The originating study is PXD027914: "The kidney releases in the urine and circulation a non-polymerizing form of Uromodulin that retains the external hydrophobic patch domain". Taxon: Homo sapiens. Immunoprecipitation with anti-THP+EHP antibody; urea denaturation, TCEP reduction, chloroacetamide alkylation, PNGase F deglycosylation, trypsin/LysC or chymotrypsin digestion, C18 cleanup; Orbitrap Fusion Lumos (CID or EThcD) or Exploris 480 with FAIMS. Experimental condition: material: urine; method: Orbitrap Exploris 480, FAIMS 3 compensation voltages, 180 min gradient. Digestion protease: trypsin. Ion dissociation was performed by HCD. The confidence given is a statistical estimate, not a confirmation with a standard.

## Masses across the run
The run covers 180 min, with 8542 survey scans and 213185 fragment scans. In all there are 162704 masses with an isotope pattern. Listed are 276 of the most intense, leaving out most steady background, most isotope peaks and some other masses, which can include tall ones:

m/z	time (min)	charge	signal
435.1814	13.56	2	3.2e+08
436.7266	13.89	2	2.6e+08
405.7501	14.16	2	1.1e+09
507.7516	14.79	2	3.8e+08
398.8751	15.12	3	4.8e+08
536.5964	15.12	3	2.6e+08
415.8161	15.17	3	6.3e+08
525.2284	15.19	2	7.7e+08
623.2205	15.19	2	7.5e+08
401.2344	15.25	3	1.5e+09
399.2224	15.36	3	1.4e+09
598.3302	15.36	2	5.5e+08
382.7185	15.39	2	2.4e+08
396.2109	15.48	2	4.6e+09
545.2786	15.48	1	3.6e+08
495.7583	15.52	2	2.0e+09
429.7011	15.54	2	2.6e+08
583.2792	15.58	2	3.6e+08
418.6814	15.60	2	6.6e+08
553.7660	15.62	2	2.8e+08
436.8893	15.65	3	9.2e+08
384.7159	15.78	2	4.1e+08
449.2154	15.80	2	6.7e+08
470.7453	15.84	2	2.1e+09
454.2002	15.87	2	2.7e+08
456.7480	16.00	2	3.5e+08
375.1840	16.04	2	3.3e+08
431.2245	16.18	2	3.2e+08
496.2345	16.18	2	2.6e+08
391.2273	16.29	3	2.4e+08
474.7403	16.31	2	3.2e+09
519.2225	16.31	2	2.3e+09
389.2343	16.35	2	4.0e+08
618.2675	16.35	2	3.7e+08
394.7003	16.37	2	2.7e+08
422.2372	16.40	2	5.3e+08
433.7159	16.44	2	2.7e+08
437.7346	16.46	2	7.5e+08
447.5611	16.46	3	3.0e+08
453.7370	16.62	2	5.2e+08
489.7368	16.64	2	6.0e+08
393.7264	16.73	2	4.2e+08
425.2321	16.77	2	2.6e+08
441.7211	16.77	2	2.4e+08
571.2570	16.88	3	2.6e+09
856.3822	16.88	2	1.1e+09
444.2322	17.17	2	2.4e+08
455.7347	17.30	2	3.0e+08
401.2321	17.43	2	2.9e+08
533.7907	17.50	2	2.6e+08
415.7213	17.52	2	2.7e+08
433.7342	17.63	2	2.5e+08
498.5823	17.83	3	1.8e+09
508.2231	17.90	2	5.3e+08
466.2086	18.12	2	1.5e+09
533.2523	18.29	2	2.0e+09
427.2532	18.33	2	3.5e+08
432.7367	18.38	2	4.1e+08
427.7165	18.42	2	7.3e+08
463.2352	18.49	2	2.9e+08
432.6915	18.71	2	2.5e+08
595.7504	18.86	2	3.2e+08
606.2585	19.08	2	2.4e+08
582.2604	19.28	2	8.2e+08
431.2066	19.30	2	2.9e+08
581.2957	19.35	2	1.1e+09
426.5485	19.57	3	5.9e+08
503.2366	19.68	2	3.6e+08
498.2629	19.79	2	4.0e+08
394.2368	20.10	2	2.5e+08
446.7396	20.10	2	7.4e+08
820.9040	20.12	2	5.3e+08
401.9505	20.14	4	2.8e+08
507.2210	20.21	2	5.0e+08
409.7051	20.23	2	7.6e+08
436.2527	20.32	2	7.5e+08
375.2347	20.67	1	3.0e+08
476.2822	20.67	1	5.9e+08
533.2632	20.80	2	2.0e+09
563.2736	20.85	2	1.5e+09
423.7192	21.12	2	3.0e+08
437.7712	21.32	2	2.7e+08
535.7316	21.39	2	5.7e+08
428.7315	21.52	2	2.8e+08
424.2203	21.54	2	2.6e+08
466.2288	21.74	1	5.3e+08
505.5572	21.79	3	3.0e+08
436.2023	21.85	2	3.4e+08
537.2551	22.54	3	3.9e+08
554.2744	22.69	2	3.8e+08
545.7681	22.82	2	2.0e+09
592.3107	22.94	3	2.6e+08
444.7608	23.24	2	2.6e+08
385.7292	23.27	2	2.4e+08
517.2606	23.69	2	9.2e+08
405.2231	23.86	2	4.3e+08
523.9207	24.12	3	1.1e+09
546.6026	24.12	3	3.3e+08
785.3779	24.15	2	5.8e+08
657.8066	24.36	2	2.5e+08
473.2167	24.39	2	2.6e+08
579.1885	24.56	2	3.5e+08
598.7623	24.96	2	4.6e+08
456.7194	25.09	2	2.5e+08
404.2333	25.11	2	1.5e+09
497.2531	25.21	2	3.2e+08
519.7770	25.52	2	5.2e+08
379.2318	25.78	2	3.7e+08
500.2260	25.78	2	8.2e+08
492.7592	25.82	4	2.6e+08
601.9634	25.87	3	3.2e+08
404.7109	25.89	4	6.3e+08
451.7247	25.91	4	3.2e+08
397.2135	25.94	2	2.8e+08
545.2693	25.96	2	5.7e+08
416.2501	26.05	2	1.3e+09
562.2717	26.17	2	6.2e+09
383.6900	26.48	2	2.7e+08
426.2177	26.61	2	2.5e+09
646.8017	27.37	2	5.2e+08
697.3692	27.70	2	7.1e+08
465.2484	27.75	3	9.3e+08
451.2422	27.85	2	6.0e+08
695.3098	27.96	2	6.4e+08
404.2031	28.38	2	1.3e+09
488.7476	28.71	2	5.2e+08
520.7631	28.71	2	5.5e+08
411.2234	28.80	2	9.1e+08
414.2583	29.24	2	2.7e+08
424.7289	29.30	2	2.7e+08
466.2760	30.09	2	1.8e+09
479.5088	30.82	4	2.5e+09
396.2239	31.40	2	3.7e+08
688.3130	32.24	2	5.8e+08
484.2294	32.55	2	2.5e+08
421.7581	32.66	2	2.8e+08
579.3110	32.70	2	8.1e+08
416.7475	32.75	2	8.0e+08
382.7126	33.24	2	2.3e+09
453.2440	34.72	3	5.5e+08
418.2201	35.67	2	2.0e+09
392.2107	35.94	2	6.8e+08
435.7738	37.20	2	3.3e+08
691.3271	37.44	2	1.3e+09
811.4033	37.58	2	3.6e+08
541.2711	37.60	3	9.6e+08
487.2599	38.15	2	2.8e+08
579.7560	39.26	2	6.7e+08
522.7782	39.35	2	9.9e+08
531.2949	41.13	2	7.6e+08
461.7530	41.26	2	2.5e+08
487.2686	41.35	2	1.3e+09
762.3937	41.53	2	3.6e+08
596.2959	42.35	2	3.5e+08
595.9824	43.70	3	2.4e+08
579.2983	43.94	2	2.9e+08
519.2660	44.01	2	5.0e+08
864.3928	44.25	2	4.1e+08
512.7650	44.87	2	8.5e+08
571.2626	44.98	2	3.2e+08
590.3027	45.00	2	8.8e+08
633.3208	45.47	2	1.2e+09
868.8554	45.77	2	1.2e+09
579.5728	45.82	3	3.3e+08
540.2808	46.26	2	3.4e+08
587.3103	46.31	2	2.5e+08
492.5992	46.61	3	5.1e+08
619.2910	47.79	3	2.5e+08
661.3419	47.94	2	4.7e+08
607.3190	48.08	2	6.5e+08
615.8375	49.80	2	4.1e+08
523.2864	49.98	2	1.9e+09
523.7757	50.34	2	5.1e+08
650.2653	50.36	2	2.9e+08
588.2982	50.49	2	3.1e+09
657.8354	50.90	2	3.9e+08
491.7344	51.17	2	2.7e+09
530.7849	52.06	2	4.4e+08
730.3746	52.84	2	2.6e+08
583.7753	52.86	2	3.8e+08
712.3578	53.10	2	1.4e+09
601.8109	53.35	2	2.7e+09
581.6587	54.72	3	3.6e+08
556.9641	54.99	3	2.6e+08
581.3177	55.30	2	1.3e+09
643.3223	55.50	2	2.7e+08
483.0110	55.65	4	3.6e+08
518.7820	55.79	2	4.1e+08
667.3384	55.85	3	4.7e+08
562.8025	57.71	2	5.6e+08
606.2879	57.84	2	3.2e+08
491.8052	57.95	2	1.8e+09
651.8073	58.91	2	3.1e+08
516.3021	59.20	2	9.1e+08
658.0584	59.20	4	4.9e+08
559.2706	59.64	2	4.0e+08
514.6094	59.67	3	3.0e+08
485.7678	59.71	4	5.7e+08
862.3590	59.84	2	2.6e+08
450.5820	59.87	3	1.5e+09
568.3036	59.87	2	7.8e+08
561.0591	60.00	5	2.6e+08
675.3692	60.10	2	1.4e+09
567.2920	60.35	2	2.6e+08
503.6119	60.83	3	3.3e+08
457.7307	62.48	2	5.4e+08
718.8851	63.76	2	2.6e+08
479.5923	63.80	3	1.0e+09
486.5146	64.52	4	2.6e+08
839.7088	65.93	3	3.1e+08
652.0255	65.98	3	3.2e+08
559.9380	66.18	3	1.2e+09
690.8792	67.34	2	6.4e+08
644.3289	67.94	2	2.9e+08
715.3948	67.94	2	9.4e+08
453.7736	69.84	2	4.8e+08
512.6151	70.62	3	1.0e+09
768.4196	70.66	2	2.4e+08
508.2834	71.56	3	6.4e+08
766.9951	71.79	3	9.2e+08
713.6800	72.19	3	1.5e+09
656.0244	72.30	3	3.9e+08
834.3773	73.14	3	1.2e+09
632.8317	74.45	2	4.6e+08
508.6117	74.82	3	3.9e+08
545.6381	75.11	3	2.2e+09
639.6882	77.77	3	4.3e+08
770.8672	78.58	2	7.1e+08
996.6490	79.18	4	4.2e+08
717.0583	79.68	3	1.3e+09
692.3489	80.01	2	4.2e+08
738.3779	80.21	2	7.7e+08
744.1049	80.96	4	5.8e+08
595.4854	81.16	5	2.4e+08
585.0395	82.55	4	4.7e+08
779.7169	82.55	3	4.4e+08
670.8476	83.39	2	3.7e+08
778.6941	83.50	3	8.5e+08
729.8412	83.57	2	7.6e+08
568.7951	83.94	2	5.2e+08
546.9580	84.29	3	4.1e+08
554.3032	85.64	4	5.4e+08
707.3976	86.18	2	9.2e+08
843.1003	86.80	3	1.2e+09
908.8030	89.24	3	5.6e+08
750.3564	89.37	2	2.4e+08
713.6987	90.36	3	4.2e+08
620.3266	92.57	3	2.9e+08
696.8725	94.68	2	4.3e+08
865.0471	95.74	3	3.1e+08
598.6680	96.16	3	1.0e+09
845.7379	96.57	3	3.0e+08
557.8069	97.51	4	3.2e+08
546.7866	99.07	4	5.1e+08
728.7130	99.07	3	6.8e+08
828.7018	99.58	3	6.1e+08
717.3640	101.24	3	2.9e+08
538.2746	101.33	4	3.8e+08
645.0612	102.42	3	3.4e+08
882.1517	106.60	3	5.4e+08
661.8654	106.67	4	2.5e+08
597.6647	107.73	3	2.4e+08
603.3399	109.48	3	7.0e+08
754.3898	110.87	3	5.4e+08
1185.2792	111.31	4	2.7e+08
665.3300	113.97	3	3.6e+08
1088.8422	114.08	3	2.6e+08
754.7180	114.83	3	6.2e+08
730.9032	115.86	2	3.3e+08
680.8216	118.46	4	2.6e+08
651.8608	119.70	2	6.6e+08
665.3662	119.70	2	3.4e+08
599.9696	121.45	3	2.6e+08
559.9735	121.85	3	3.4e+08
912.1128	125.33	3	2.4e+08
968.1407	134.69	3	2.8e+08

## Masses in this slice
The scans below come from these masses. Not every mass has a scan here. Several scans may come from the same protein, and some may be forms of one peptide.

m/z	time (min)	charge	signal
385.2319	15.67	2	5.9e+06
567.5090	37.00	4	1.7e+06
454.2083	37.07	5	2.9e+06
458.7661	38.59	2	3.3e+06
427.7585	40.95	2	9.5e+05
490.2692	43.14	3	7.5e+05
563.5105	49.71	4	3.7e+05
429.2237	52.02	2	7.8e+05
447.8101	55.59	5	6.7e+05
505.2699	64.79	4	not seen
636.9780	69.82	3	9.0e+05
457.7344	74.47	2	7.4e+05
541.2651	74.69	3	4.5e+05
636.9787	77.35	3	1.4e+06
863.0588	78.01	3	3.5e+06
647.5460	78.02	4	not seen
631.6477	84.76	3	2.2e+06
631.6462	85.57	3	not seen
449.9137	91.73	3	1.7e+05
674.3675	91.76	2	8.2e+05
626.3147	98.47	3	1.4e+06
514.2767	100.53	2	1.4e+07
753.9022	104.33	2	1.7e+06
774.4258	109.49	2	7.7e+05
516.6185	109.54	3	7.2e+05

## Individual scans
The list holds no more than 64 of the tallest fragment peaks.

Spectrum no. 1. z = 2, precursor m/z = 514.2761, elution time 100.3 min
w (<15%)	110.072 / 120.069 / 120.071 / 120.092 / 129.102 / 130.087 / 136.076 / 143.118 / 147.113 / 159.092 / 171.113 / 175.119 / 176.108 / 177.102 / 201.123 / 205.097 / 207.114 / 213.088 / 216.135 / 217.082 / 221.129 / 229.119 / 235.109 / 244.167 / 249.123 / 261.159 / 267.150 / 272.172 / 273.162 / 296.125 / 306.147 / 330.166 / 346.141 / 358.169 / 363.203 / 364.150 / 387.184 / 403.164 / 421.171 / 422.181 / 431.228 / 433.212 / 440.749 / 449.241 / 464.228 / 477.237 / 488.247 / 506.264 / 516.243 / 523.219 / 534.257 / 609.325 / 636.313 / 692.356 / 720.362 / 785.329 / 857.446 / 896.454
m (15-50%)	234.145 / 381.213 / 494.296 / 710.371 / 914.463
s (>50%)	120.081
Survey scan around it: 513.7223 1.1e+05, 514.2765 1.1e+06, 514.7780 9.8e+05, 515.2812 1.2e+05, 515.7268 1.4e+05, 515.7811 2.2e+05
Possible sequences: {"LGFTDLFSK": "very high"}
Source protein: Kallistatin (SERPINA4, P29622)
Fragment matches: 120.08 F immonium, 129.10 y1-H2O, 130.09 y1-NH3, 143.12 a2, 147.11 y1, 171.11 b2, 177.10 internal GF-CO, 201.12 internal DL-CO, 205.10 internal GF, 207.11 internal FS-CO, 216.14 y2-H2O, 217.08 internal TD, 221.13 internal FT-CO, 229.12 internal DL, 234.15 y2, 235.11 internal FS, 249.12 internal FT, 261.16 internal LF, 306.15 internal GFT, 330.17 internal TDL, 346.14 internal FTD-H2O, 363.20 y3-H2O, 364.15 internal FTD, 381.21 y3, 421.17 internal GFTD, 477.24 internal FTDL, 494.30 y4, 506.26 a5, 516.24 b5-H2O, 534.26 b5, 609.33 y5, 692.36 y6-H2O, 710.37 y6, 857.45 y7, 896.45 y8-H2O, 914.46 y8

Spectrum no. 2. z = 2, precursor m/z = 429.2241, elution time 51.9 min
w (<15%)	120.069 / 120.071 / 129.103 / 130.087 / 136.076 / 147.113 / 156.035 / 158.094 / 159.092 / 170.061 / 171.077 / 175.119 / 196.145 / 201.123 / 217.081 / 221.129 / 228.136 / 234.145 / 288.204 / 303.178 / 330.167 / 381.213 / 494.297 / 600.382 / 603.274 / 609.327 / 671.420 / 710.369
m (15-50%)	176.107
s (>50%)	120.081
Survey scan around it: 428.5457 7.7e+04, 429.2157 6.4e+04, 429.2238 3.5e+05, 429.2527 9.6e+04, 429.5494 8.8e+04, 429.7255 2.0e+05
Compared with scan 1, the neutral mass is about 170.10 Da lighter. The peaks in common include that scan's y1, y2, y3, y4, y5 and y6.
Possible sequences: {"FTDLFSK": "very high"}
Source protein: Kallistatin (SERPINA4, P29622)
Fragment matches: 120.08 F immonium, 129.10 y1-H2O, 130.09 y1-NH3, 147.11 y1, 217.08 internal TD, 221.13 a2, 234.15 y2, 330.17 internal TDL, 381.21 y3, 494.30 y4, 609.33 y5, 710.37 y6

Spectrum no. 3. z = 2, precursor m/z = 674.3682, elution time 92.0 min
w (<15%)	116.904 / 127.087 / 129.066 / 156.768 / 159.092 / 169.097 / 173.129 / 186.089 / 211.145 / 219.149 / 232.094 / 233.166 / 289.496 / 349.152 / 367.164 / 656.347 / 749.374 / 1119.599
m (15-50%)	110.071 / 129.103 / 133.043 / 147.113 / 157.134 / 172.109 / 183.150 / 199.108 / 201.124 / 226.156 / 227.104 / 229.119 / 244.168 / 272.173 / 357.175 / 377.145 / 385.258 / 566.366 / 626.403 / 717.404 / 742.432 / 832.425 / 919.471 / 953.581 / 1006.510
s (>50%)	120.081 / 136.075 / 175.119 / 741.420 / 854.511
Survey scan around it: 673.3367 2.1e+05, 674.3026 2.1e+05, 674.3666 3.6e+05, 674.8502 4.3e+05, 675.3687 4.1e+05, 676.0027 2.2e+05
Possible sequences: {"SGSYVLDQILPR": "very high"}
Source protein: Kallistatin (SERPINA4, P29622)
Fragment matches: 136.08 Y immonium, 175.12 y1, 232.09 b3, 272.17 y2, 377.15 b4-H2O, 385.26 y3, 626.40 y5, 741.42 y6, 854.51 y7, 953.58 y8

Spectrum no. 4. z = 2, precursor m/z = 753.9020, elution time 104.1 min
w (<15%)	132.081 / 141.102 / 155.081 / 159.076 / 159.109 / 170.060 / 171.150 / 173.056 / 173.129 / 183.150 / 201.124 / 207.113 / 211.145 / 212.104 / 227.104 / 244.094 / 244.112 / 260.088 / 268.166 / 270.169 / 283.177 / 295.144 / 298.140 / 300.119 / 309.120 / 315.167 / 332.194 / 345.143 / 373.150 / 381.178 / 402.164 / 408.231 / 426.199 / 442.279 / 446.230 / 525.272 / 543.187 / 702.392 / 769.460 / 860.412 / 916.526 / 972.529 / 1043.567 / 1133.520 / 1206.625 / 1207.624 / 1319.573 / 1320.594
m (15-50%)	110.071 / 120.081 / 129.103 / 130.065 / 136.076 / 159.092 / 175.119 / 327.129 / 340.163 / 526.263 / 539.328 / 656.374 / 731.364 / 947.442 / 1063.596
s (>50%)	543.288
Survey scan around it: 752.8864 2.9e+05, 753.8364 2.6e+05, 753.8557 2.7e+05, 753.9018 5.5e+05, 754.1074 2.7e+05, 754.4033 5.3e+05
Possible sequences: {"GDATVFFILPNQGK": "very high"}
Source protein: Kallistatin (SERPINA4, P29622)
Fragment matches: 120.08 F immonium, 129.10 y1-H2O, 173.06 b2, 244.09 b3, 315.17 y3-NH3, 327.13 b4-H2O, 332.19 y3, 340.16 internal PNQ, 345.14 b4, 408.23 internal FFI, 426.20 b5-H2O, 446.23 y4, 526.26 y5-NH3, 543.29 y5, 656.37 y6, 769.46 y7, 916.53 y8, 1043.57 b10-H2O, 1063.60 y9

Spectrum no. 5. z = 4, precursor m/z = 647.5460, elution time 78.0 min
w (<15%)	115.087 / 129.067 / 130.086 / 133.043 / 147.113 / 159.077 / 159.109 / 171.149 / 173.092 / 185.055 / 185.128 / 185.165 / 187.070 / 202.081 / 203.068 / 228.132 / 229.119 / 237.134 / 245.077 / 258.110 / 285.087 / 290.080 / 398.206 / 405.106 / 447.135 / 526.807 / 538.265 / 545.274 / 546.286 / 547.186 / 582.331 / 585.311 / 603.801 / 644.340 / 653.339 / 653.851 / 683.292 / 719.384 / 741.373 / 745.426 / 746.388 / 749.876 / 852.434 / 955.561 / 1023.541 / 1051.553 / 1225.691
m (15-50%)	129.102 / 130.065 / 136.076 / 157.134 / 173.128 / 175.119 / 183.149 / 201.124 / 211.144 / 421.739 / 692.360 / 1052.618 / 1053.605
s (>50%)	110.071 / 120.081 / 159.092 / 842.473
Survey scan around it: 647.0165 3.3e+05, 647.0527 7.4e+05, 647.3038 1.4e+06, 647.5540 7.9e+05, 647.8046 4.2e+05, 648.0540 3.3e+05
Possible sequences: {"AADC(cam)EVEQWDSDEPIPAKELER": "high"}
Source protein: Glyoxylate reductase/hydroxypyruvate reductase (GRHPR, Q9UBQ7)
Fragment matches: 115.09 a2, 133.04 C(cam) immonium, 159.09 W immonium, 175.12 y1, 258.11 b3, 405.11 internal DC(cam)E, 421.74 y7++, 447.14 internal DSDE, 526.81 y9++, 546.29 y4, 547.19 b5, 582.33 y10-H2O++, 692.36 y12++, 741.37 y13-NH3++, 745.43 y6, 749.88 y13++, 842.47 y7, 955.56 y8, 1052.62 y9

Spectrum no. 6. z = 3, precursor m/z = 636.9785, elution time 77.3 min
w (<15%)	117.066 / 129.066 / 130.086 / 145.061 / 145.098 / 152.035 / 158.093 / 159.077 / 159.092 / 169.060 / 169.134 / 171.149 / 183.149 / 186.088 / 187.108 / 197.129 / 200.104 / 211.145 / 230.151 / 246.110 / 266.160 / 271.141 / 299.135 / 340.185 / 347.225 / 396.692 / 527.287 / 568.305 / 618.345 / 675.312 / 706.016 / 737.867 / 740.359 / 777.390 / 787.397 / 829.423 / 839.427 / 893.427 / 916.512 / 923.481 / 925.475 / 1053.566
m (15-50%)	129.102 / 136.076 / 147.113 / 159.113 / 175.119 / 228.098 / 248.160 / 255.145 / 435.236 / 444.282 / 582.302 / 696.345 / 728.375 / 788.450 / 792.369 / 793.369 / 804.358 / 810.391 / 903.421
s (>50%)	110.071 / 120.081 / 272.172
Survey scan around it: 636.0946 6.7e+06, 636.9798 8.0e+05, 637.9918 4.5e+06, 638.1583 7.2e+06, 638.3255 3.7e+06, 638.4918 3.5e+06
Possible sequences: {"M(ox)REIEEVLTPEMLM(ox)R": "low", "M(ox)REIEEVLTPEM(ox)LMR": "low"}
Source protein: Kallistatin (SERPINA4, P29622)
Fragment matches (first sequence): 158.09 y1-NH3, 175.12 y1, 396.69 y6++, 435.24 y3, 675.31 b5, 728.38 y6-CH4SO, 740.36 b6-CH4SO, 792.37 y6, 804.36 b6, 829.42 y7-CH4SO, 839.43 b7-CH4SO, 893.43 y7, 903.42 b7

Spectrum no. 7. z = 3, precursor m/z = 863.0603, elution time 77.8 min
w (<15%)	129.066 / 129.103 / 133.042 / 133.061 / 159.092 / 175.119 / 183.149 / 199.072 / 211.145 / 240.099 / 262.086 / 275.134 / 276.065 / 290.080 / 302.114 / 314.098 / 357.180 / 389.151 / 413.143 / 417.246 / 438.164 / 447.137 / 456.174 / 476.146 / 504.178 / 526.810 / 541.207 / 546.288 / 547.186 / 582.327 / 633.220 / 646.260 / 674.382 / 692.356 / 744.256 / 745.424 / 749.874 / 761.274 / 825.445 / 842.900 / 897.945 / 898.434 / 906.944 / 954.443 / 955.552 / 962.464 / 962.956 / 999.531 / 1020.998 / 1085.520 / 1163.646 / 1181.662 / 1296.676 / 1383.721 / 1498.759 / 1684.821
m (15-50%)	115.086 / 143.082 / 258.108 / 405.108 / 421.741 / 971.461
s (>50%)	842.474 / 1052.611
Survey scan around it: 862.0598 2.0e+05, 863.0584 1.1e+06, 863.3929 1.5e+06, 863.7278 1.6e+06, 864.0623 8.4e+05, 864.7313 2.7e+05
The same neutral mass as scan 5, at another charge and at about the same time. The peaks in common include that scan's y6, y7, y7++, y8, y9, y9++, y12++ and y13++.
Possible sequences: {"AADC(cam)EVEQWDSDEPIPAKELER": "very high"}
Source protein: Glyoxylate reductase/hydroxypyruvate reductase (GRHPR, Q9UBQ7)
Fragment matches: 115.09 a2, 133.04 C(cam) immonium, 143.08 b2, 159.09 W immonium, 175.12 y1, 183.15 internal PI-CO, 211.15 internal PI, 240.10 b3-H2O, 258.11 b3, 262.09 internal C(cam)E-CO, 276.07 internal DC(cam), 290.08 internal C(cam)E, 302.11 internal WD, 357.18 internal VEQ, 389.15 internal C(cam)EV, 405.11 internal DC(cam)E, 417.25 y3, 421.74 y7++, 447.14 internal DSDE, 476.15 internal ADC(cam)E, 504.18 internal DC(cam)EV, 526.81 y9++, 546.29 y4, 547.19 b5, 582.33 y10-H2O++, 646.26 b6, 674.38 y5, 692.36 y12++, 745.42 y6, 749.87 y13++, 825.45 y7-NH3, 842.47 y7, 897.95 y15-H2O++, 898.43 y15-NH3++, 906.94 y15++, 955.55 y8, 962.46 y16-H2O++, 962.96 y16-NH3++, 971.46 y16++, 1021.00 y17++, 1052.61 y9, 1085.52 y18++, 1163.65 y10-H2O, 1181.66 y10, 1296.68 y11, 1383.72 y12, 1498.76 y13, 1684.82 y14

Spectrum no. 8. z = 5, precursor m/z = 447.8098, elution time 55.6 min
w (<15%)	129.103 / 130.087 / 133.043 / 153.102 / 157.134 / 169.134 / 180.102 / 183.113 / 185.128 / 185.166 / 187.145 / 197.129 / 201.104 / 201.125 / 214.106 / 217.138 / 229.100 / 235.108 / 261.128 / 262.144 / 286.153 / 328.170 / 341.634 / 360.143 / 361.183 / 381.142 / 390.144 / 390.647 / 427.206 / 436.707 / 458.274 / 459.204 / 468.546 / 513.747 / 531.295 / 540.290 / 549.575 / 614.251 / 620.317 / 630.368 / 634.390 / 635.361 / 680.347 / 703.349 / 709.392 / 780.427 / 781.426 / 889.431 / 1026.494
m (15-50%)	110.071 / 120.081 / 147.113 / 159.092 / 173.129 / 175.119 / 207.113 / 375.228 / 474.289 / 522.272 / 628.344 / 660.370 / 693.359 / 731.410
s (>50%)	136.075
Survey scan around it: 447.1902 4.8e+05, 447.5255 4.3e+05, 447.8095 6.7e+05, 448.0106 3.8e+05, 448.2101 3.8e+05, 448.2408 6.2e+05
Possible sequences: {"VPMMLQDQEHHWYLHDR": "very high"}
Source protein: Kallistatin (SERPINA4, P29622)
Fragment matches: 110.07 H immonium, 136.08 Y immonium, 159.09 W immonium, 169.13 a2, 175.12 y1, 197.13 b2, 214.11 y3++, 328.17 b3, 360.14 internal PMM, 427.21 y3, 436.71 y6-NH3++, 513.75 y7++, 540.29 y4, 703.35 y5, 889.43 y6, 1026.49 y7

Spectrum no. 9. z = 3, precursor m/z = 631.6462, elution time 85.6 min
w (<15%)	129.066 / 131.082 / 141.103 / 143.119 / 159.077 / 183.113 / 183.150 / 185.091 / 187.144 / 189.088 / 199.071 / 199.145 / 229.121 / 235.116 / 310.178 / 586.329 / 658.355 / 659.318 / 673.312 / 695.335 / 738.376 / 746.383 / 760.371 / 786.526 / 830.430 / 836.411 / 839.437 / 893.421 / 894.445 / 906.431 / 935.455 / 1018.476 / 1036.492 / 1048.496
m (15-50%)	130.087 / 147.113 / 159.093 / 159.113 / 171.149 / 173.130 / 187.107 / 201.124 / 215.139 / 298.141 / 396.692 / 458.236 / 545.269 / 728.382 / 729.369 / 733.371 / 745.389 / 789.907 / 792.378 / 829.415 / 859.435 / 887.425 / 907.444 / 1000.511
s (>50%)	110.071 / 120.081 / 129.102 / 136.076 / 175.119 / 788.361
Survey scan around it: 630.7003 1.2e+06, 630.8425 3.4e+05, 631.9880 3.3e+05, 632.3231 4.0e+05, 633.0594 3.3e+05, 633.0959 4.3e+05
Possible sequences: {"MREIEEVLTPEM(ox)LMR": "moderate", "MREIEEVLTPEMLM(ox)R": "very low"}
Source protein: Kallistatin (SERPINA4, P29622)
Fragment matches (first sequence): 175.12 y1, 396.69 y6++, 659.32 b5, 760.37 a6, 788.36 b6, 792.38 y6, 859.44 a7, 887.43 b7, 893.42 y7, 1000.51 b8

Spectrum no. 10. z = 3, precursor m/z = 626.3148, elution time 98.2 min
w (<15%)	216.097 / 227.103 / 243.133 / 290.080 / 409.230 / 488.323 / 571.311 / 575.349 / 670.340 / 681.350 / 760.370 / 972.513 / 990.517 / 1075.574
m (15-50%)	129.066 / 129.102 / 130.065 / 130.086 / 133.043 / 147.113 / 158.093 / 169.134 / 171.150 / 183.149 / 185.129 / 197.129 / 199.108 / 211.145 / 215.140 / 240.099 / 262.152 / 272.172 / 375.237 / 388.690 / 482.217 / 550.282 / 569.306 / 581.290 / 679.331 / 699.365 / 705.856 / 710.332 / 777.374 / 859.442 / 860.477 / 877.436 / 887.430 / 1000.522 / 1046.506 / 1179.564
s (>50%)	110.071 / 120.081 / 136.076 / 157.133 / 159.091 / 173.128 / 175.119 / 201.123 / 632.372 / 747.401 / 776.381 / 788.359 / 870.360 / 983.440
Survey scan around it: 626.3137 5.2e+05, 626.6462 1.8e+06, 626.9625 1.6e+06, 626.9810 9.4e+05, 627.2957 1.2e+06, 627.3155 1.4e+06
Possible sequences: {"MREIEEVLTPEMLMR": "very high"}
Source protein: Kallistatin (SERPINA4, P29622)
Fragment matches: 158.09 y1-NH3, 175.12 y1, 388.69 y6++, 550.28 y4, 679.33 y5, 760.37 a6, 776.38 y6, 777.37 b13-H2O++, 788.36 b6, 877.44 y7, 887.43 b7, 972.51 y8-H2O, 990.52 y8, 1000.52 b8

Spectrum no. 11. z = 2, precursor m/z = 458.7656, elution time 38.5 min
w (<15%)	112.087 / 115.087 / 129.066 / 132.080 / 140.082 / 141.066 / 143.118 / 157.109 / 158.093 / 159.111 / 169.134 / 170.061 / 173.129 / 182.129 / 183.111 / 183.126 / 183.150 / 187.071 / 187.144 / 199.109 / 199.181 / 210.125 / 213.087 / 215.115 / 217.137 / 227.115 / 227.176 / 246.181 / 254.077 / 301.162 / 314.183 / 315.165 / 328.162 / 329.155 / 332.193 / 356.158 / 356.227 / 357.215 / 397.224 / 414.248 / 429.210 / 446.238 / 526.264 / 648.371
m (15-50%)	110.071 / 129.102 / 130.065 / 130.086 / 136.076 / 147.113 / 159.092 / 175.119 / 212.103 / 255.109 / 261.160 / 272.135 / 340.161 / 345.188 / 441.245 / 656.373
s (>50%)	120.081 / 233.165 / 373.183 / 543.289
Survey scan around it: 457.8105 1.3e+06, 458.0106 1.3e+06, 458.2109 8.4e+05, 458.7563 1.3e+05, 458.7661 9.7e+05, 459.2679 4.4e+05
Against scan 4, this peptide measures about 590.27 Da lighter. Shared peaks include that scan's y3, y4, y5 and y6.
Possible sequences: {"FILPNQGK": "very high"}
Source protein: Kallistatin (SERPINA4, P29622)
Fragment matches: 120.08 F immonium, 129.10 y1-H2O, 130.09 y1-NH3, 147.11 y1, 233.17 a2, 261.16 b2, 314.18 y3-H2O, 315.17 y3-NH3, 332.19 y3, 340.16 internal PNQ, 429.21 y4-NH3, 446.24 y4, 526.26 y5-NH3, 543.29 y5, 656.37 y6

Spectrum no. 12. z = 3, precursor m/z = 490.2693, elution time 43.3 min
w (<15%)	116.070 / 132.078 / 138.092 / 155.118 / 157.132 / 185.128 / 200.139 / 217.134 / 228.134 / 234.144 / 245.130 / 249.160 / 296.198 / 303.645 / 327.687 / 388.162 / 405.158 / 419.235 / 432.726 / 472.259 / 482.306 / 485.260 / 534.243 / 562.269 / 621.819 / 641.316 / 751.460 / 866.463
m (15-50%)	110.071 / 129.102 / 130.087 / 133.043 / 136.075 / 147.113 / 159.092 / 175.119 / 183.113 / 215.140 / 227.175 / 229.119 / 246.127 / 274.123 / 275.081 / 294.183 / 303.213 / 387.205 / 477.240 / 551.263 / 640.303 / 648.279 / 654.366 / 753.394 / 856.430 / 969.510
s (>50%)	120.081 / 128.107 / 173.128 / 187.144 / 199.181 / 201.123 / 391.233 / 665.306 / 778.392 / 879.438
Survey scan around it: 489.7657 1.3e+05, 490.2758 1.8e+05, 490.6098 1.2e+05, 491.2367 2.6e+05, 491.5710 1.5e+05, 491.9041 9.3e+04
Possible sequences: {"LLC(cam)LLSDHVDKR": "very high"}
Source protein: Glyoxylate reductase/hydroxypyruvate reductase (GRHPR, Q9UBQ7)
Fragment matches: 110.07 H immonium, 133.04 C(cam) immonium, 175.12 y1, 199.18 a2, 227.18 b2, 303.21 y2, 327.69 y5++, 387.21 b3, 485.26 y8++, 621.82 y10++, 654.37 y5, 856.43 y7, 969.51 y8

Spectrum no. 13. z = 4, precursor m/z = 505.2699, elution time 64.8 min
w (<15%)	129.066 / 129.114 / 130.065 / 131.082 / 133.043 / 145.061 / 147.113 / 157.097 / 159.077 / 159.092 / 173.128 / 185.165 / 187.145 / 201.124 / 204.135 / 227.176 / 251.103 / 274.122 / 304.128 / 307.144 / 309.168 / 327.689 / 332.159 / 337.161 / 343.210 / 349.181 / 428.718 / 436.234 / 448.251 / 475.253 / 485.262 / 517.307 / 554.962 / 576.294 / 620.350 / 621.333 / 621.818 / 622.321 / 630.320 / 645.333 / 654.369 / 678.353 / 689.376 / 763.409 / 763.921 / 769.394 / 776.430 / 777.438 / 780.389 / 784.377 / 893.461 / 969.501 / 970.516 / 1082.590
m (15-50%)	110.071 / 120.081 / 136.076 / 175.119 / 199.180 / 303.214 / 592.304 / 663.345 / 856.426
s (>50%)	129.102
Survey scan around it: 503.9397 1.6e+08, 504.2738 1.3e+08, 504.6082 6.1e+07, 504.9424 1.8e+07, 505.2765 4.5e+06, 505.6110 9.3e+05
Compared with scan 12, this peptide measures about 549.26 Da heavier. The peaks in common include that scan's y1, y2, y5, y5++, y7, y8, y8++ and y10++. Shifted by that mass: that scan's b2 to 776.43 (b9 here).
Possible sequences: {"GVAGAHGLLC(cam)LLSDHVDKR": "very high"}
Source protein: Glyoxylate reductase/hydroxypyruvate reductase (GRHPR, Q9UBQ7)
Fragment matches: 110.07 H immonium, 129.07 internal AG, 129.10 a2, 129.11 R immonium, 133.04 C(cam) immonium, 157.10 b2, 173.13 internal LS-CO, 175.12 y1, 199.18 internal LL-CO, 201.12 internal LS, 227.18 internal LL, 274.12 internal LC(cam), 303.21 y2, 327.69 y5++, 337.16 internal AGAH, 428.72 y7++, 485.26 y8++, 517.31 y4, 554.96 y14+++, 621.33 y17+++, 621.82 y10++, 622.32 y10++ 13C, 654.37 y5, 663.35 b8, 678.35 y11++, 763.41 y13++, 769.39 y6, 776.43 b9, 856.43 y7, 969.50 y8, 1082.59 y9

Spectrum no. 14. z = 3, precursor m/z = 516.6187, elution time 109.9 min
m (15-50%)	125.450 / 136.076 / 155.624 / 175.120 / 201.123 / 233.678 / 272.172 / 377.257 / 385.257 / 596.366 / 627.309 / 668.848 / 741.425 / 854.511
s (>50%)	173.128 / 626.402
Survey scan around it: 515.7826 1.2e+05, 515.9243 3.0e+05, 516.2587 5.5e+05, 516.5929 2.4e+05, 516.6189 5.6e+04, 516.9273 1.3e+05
Compared with scan 3, the neutral mass is about 200.11 Da heavier. The peaks in common include that scan's y1, y2, y3, y5, y6 and y7.
Possible sequences: {"SISGSYVLDQILPR": "very high"}
Source protein: Kallistatin (SERPINA4, P29622)
Fragment matches: 136.08 Y immonium, 173.13 a2, 175.12 y1, 201.12 b2, 272.17 y2, 385.26 y3, 626.40 y5, 741.43 y6, 854.51 y7

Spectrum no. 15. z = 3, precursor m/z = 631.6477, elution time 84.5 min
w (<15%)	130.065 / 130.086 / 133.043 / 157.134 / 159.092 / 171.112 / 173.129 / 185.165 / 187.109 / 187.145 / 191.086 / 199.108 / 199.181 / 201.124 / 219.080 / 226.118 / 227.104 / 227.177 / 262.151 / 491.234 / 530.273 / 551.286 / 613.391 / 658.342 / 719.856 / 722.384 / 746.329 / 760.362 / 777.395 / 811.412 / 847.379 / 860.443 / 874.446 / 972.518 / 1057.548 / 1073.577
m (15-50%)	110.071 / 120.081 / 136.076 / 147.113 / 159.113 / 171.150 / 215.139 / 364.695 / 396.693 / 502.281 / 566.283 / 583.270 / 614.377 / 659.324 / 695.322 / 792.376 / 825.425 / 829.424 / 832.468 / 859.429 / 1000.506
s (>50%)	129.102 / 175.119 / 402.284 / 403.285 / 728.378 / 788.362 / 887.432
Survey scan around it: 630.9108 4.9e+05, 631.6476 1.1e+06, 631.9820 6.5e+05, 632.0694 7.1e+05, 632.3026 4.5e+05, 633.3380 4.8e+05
Relative to scan 10, the neutral mass is about 16.00 Da heavier. The peaks in common include that scan's b6, b7, b8 and y1. Shifted by that mass, divided by the ion's charge: scan 10's y4 to 566.28, y5 to 695.32, y6 to 792.38, y6++ to 396.69.
Possible sequences: {"MREIEEVLTPEMLM(ox)R": "low", "MREIEEVLTPEM(ox)LMR": "low"}
Source protein: Kallistatin (SERPINA4, P29622)
Fragment matches (first sequence): 175.12 y1, 364.70 y6-CH4SO++, 396.69 y6++, 502.28 a4, 530.27 b4, 551.29 b9++, 566.28 y4, 659.32 b5, 695.32 y5, 728.38 y6-CH4SO, 777.40 b13-H2O++, 788.36 b6, 792.38 y6, 829.42 y7-CH4SO, 887.43 b7, 972.52 a8, 1000.51 b8

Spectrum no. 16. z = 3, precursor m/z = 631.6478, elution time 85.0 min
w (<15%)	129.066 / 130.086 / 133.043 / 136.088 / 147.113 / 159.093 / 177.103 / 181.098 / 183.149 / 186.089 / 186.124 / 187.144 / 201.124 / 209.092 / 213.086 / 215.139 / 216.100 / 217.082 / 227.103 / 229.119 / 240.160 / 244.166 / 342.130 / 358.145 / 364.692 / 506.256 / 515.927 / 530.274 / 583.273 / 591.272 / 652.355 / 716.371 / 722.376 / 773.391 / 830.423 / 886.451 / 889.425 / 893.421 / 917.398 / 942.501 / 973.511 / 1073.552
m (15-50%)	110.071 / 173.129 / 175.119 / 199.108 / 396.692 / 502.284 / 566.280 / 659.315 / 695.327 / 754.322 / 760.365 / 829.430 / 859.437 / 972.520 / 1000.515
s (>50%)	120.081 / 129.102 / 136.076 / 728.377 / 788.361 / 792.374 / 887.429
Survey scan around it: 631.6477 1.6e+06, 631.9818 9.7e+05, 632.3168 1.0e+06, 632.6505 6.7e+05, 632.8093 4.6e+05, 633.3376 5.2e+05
Against scan 10, the neutral mass is about 16.00 Da heavier. Recurring here: scan 10's b6, b7, b8 and y1. Moved by the same mass, divided by the ion's charge: scan 10's y4 to 566.28, y5 to 695.33, y6 to 792.37, y6++ to 396.69, y7 to 893.42.
Possible sequences: {"MREIEEVLTPEMLM(ox)R": "moderate", "MREIEEVLTPEM(ox)LMR": "very low"}
Source protein: Kallistatin (SERPINA4, P29622)
Fragment matches (first sequence): 175.12 y1, 358.15 internal PEM, 364.69 y6-CH4SO++, 396.69 y6++, 502.28 a4, 530.27 b4, 566.28 y4, 659.32 b5, 695.33 y5, 728.38 y6-CH4SO, 760.37 a6, 788.36 b6, 792.37 y6, 859.44 a7, 887.43 b7, 893.42 y7, 972.52 a8, 1000.52 b8

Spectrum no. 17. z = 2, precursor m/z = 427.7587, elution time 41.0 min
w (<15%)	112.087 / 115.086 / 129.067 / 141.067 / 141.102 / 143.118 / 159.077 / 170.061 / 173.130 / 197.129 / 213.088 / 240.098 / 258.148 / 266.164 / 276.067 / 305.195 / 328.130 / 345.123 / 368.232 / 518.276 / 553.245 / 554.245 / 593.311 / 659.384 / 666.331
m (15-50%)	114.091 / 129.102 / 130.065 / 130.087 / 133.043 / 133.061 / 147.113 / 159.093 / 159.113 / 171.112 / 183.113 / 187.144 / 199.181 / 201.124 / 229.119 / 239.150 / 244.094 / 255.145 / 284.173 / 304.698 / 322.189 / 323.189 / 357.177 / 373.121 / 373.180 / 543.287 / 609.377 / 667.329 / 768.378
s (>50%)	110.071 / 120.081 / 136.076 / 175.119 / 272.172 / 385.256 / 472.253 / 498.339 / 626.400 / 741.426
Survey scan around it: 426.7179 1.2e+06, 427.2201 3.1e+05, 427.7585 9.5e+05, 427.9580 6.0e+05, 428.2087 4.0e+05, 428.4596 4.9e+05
Compared with scan 3, this peptide measures about 493.22 Da lighter. Shared peaks include scan 3's y1, y2, y3, y5 and y6.
Possible sequences: {"LDQILPR": "high"}
Source protein: Kallistatin (SERPINA4, P29622) (or a close relative)
Fragment matches: 112.09 R-NH3 immonium, 175.12 y1, 201.12 a2, 229.12 b2, 255.15 y2-NH3, 272.17 y2, 357.18 b3, 368.23 y3-NH3, 385.26 y3, 498.34 y4, 609.38 y5-NH3, 626.40 y5, 741.43 y6

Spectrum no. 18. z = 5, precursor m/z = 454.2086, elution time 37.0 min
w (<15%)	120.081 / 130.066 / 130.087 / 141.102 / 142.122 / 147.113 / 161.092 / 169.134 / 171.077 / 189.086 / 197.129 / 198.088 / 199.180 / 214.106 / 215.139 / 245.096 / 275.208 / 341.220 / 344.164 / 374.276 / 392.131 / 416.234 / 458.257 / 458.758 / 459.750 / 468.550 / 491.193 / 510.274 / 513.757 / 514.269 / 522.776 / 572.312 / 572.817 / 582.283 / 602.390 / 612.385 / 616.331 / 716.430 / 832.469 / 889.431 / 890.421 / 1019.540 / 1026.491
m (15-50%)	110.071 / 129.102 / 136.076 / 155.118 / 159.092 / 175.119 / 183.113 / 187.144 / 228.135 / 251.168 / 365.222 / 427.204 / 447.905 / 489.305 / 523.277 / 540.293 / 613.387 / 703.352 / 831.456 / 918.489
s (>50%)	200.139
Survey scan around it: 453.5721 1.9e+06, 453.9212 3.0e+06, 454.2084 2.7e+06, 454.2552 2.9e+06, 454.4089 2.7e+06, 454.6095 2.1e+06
Compared with scan 8, the neutral mass is about 31.99 Da heavier. Shared peaks include that scan's b2, y1, y3, y3++, y4, y5, y6 and y7.
Possible sequences: {"VPM(ox)M(ox)LQDQEHHWYLHDR": "very high"}
Source protein: Kallistatin (SERPINA4, P29622)
Fragment matches: 110.07 H immonium, 136.08 Y immonium, 159.09 W immonium, 169.13 a2, 175.12 y1, 197.13 b2, 214.11 y3++, 344.16 b3, 392.13 internal PM(ox)M(ox), 427.20 y3, 540.29 y4, 582.28 y8++, 703.35 y5, 889.43 y6, 1026.49 y7

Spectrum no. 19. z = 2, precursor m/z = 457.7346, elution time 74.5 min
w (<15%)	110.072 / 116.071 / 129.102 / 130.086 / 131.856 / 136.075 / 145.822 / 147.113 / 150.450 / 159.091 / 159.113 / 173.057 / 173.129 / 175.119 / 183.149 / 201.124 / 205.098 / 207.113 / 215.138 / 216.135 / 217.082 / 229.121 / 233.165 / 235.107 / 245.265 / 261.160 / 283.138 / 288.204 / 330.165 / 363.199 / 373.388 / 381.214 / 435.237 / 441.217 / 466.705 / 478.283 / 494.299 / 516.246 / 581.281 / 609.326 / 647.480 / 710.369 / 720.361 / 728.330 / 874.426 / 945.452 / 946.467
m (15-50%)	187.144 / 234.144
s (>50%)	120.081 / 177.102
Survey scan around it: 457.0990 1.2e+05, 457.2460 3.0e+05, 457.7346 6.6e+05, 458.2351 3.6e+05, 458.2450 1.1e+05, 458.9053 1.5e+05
Compared with scan 2, the neutral mass is about 57.02 Da heavier. Shared peaks include scan 2's y1, y2, y3, y4, y5 and y6.
Possible sequences: {"GFTDLFSK": "very high"}
Source protein: Kallistatin (SERPINA4, P29622)
Fragment matches: 120.08 F immonium, 129.10 y1-H2O, 130.09 y1-NH3, 147.11 y1, 177.10 a2, 201.12 internal DL-CO, 205.10 b2, 207.11 internal FS-CO, 216.14 y2-H2O, 217.08 internal TD, 229.12 internal DL, 233.17 internal LF-CO, 234.14 y2, 235.11 internal FS, 261.16 internal LF, 330.17 internal TDL, 363.20 y3-H2O, 381.21 y3, 494.30 y4, 516.25 b5-H2O, 609.33 y5, 710.37 y6

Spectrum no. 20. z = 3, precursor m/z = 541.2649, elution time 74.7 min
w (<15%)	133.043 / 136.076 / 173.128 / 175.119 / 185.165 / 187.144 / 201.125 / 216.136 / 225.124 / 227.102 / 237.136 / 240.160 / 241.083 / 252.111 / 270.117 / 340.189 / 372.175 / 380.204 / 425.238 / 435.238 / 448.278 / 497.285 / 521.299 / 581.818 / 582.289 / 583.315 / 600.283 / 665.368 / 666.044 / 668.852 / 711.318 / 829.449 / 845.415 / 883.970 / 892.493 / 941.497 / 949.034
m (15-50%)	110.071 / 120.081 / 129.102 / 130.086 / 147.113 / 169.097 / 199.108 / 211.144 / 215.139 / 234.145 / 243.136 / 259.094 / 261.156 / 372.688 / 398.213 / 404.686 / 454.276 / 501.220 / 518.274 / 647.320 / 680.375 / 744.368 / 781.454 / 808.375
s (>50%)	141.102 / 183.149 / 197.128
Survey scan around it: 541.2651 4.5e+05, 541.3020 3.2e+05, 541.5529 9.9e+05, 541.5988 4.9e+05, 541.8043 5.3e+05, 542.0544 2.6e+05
Possible sequences: {"EIEEVLTPEM(ox)LM(ox)R": "very high"}
Source protein: Kallistatin (SERPINA4, P29622)
Fragment matches: 175.12 y1, 215.14 a2, 225.12 b2-H2O, 243.14 b2, 372.18 b3, 372.69 y6-CH4SO++, 404.69 y6++, 435.24 y3, 501.22 b4, 518.27 y4-CH4SO, 582.29 b5-H2O, 600.28 b5, 647.32 y5-CH4SO, 711.32 y5, 744.37 y6-CH4SO, 808.38 y6, 845.42 y7-CH4SO

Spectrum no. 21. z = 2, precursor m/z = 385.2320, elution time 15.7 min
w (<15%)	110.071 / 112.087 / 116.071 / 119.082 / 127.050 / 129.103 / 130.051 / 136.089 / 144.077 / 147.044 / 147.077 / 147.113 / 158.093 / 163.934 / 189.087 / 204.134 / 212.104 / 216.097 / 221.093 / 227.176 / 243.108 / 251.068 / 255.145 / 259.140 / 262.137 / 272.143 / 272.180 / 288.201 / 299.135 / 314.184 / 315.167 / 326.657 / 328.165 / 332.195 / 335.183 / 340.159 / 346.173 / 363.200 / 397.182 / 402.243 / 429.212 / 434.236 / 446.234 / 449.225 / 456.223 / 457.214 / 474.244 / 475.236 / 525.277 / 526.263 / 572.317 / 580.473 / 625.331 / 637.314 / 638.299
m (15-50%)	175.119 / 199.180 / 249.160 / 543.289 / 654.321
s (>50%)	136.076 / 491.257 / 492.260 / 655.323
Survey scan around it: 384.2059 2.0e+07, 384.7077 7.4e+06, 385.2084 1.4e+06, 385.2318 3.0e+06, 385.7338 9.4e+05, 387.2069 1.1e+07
Against scan 11, the neutral mass is about 147.07 Da lighter. The peaks in common include scan 11's y1, y3, y4 and y5.
Possible sequences: {"ILPNQGK": "very high"}
Source protein: Kallistatin (SERPINA4, P29622)
Fragment matches: 129.10 y1-H2O, 147.11 y1, 199.18 a2, 204.13 y2, 227.18 b2, 272.14 y5++, 314.18 y3-H2O, 315.17 y3-NH3, 332.20 y3, 429.21 y4-NH3, 446.23 y4, 526.26 y5-NH3, 543.29 y5

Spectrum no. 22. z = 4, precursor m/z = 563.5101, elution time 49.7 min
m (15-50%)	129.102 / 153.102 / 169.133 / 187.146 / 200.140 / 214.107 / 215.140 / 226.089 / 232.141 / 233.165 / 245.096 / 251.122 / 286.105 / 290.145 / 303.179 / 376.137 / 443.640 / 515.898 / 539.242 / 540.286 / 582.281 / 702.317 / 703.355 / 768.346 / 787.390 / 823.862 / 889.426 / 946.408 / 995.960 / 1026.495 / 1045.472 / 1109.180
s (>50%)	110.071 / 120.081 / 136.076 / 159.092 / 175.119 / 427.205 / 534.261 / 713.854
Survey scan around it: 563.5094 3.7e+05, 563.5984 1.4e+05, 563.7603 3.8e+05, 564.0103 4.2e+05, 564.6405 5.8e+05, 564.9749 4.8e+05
Compared with scan 18, the neutral mass is about 16.00 Da lighter. Recurring here: that scan's y1, y3, y3++, y4, y5, y6, y7 and y8++.
Possible sequences: {"VPM(ox)MLQDQEHHWYLHDR": "low", "VPMM(ox)LQDQEHHWYLHDR": "low"}
Source protein: Kallistatin (SERPINA4, P29622)
Fragment matches (first sequence): 110.07 H immonium, 136.08 Y immonium, 159.09 W immonium, 169.13 a2, 175.12 y1, 214.11 y3++, 245.10 internal PM(ox), 290.15 y2, 376.14 internal PM(ox)M, 427.21 y3, 540.29 y4, 582.28 y8++, 702.32 y10-NH3++, 703.36 y5, 768.35 y11++, 823.86 y12-NH3++, 889.43 y6, 1026.50 y7

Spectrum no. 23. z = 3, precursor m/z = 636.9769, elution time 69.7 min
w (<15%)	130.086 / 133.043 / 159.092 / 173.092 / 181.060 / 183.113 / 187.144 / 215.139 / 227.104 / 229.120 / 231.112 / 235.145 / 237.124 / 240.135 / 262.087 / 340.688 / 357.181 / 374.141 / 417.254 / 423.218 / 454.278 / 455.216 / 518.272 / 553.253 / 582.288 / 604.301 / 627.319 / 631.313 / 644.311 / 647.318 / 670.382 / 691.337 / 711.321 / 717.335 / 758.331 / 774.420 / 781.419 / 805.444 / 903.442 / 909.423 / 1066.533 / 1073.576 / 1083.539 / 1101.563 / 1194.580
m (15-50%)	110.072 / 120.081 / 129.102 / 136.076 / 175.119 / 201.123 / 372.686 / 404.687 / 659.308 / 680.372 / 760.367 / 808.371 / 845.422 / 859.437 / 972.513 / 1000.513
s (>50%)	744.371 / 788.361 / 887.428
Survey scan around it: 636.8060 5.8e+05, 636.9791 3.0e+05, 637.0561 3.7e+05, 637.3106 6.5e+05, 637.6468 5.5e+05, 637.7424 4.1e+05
Relative to scan 10, this peptide measures about 31.99 Da heavier. The peaks in common include scan 10's b6, b7, b8 and y1. Moved by the same mass, divided by the ion's charge: scan 10's y5 to 711.32, y6 to 808.37, y6++ to 404.69, y7 to 909.42.
Possible sequences: {"MREIEEVLTPEM(ox)LM(ox)R": "very high"}
Source protein: Kallistatin (SERPINA4, P29622)
Fragment matches: 175.12 y1, 374.14 internal PEM(ox), 404.69 y6++, 455.22 y7++, 518.27 y4-CH4SO, 631.31 prec-NH3+++, 647.32 y5-CH4SO, 659.31 b5, 711.32 y5, 744.37 y6-CH4SO, 760.37 a6, 788.36 b6, 808.37 y6, 845.42 y7-CH4SO, 859.44 a7, 887.43 b7, 909.42 y7, 972.51 a8, 1000.51 b8, 1083.54 b9-H2O, 1101.56 b9

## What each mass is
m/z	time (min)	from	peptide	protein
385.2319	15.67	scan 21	ILPNQGK	SERPINA4
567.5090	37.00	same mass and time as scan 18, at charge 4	VPM(ox)M(ox)LQDQEHHWYLHDR	SERPINA4
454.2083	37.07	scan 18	VPM(ox)M(ox)LQDQEHHWYLHDR	SERPINA4
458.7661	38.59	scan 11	FILPNQGK	SERPINA4
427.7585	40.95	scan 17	LDQILPR	SERPINA4 (or a close relative)
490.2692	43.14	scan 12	LLC(cam)LLSDHVDKR	GRHPR
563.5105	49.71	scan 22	VPM(ox)MLQDQEHHWYLHDR (site uncertain)	SERPINA4
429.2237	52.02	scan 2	FTDLFSK	SERPINA4
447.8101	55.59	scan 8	VPMMLQDQEHHWYLHDR	SERPINA4
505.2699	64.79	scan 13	GVAGAHGLLC(cam)LLSDHVDKR	GRHPR
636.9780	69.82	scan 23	MREIEEVLTPEM(ox)LM(ox)R	SERPINA4
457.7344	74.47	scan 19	GFTDLFSK	SERPINA4
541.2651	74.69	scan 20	EIEEVLTPEM(ox)LM(ox)R	SERPINA4
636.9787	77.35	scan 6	M(ox)REIEEVLTPEMLM(ox)R (site uncertain)	SERPINA4
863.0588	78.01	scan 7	AADC(cam)EVEQWDSDEPIPAKELER	GRHPR
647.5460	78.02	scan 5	AADC(cam)EVEQWDSDEPIPAKELER	GRHPR
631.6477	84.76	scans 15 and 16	MREIEEVLTPEMLM(ox)R (site uncertain)	SERPINA4
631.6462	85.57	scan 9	MREIEEVLTPEM(ox)LMR (site uncertain)	SERPINA4
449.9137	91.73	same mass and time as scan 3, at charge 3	SGSYVLDQILPR	SERPINA4
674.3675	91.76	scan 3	SGSYVLDQILPR	SERPINA4
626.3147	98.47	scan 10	MREIEEVLTPEMLMR	SERPINA4
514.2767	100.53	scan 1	LGFTDLFSK	SERPINA4
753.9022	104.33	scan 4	GDATVFFILPNQGK	SERPINA4
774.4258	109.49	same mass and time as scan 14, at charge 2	SISGSYVLDQILPR	SERPINA4
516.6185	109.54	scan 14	SISGSYVLDQILPR	SERPINA4

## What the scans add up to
- Scans 1, 2, 3, 4, 6, 8, 9, 10, 11, 14, 15, 16, 17, 18, 19, 20, 21, 22 and 23: 12 peptides of Kallistatin (SERPINA4, P29622). These scans cover residues 243-259, 272-300 and 322-344 of its 427 residues. 1 of the peptides could also come from a close relative.
- Scans 5, 7, 12 and 13: 3 peptides of Glyoxylate reductase/hydroxypyruvate reductase (GRHPR, Q9UBQ7). These scans cover residues 26-66 of its 328 residues.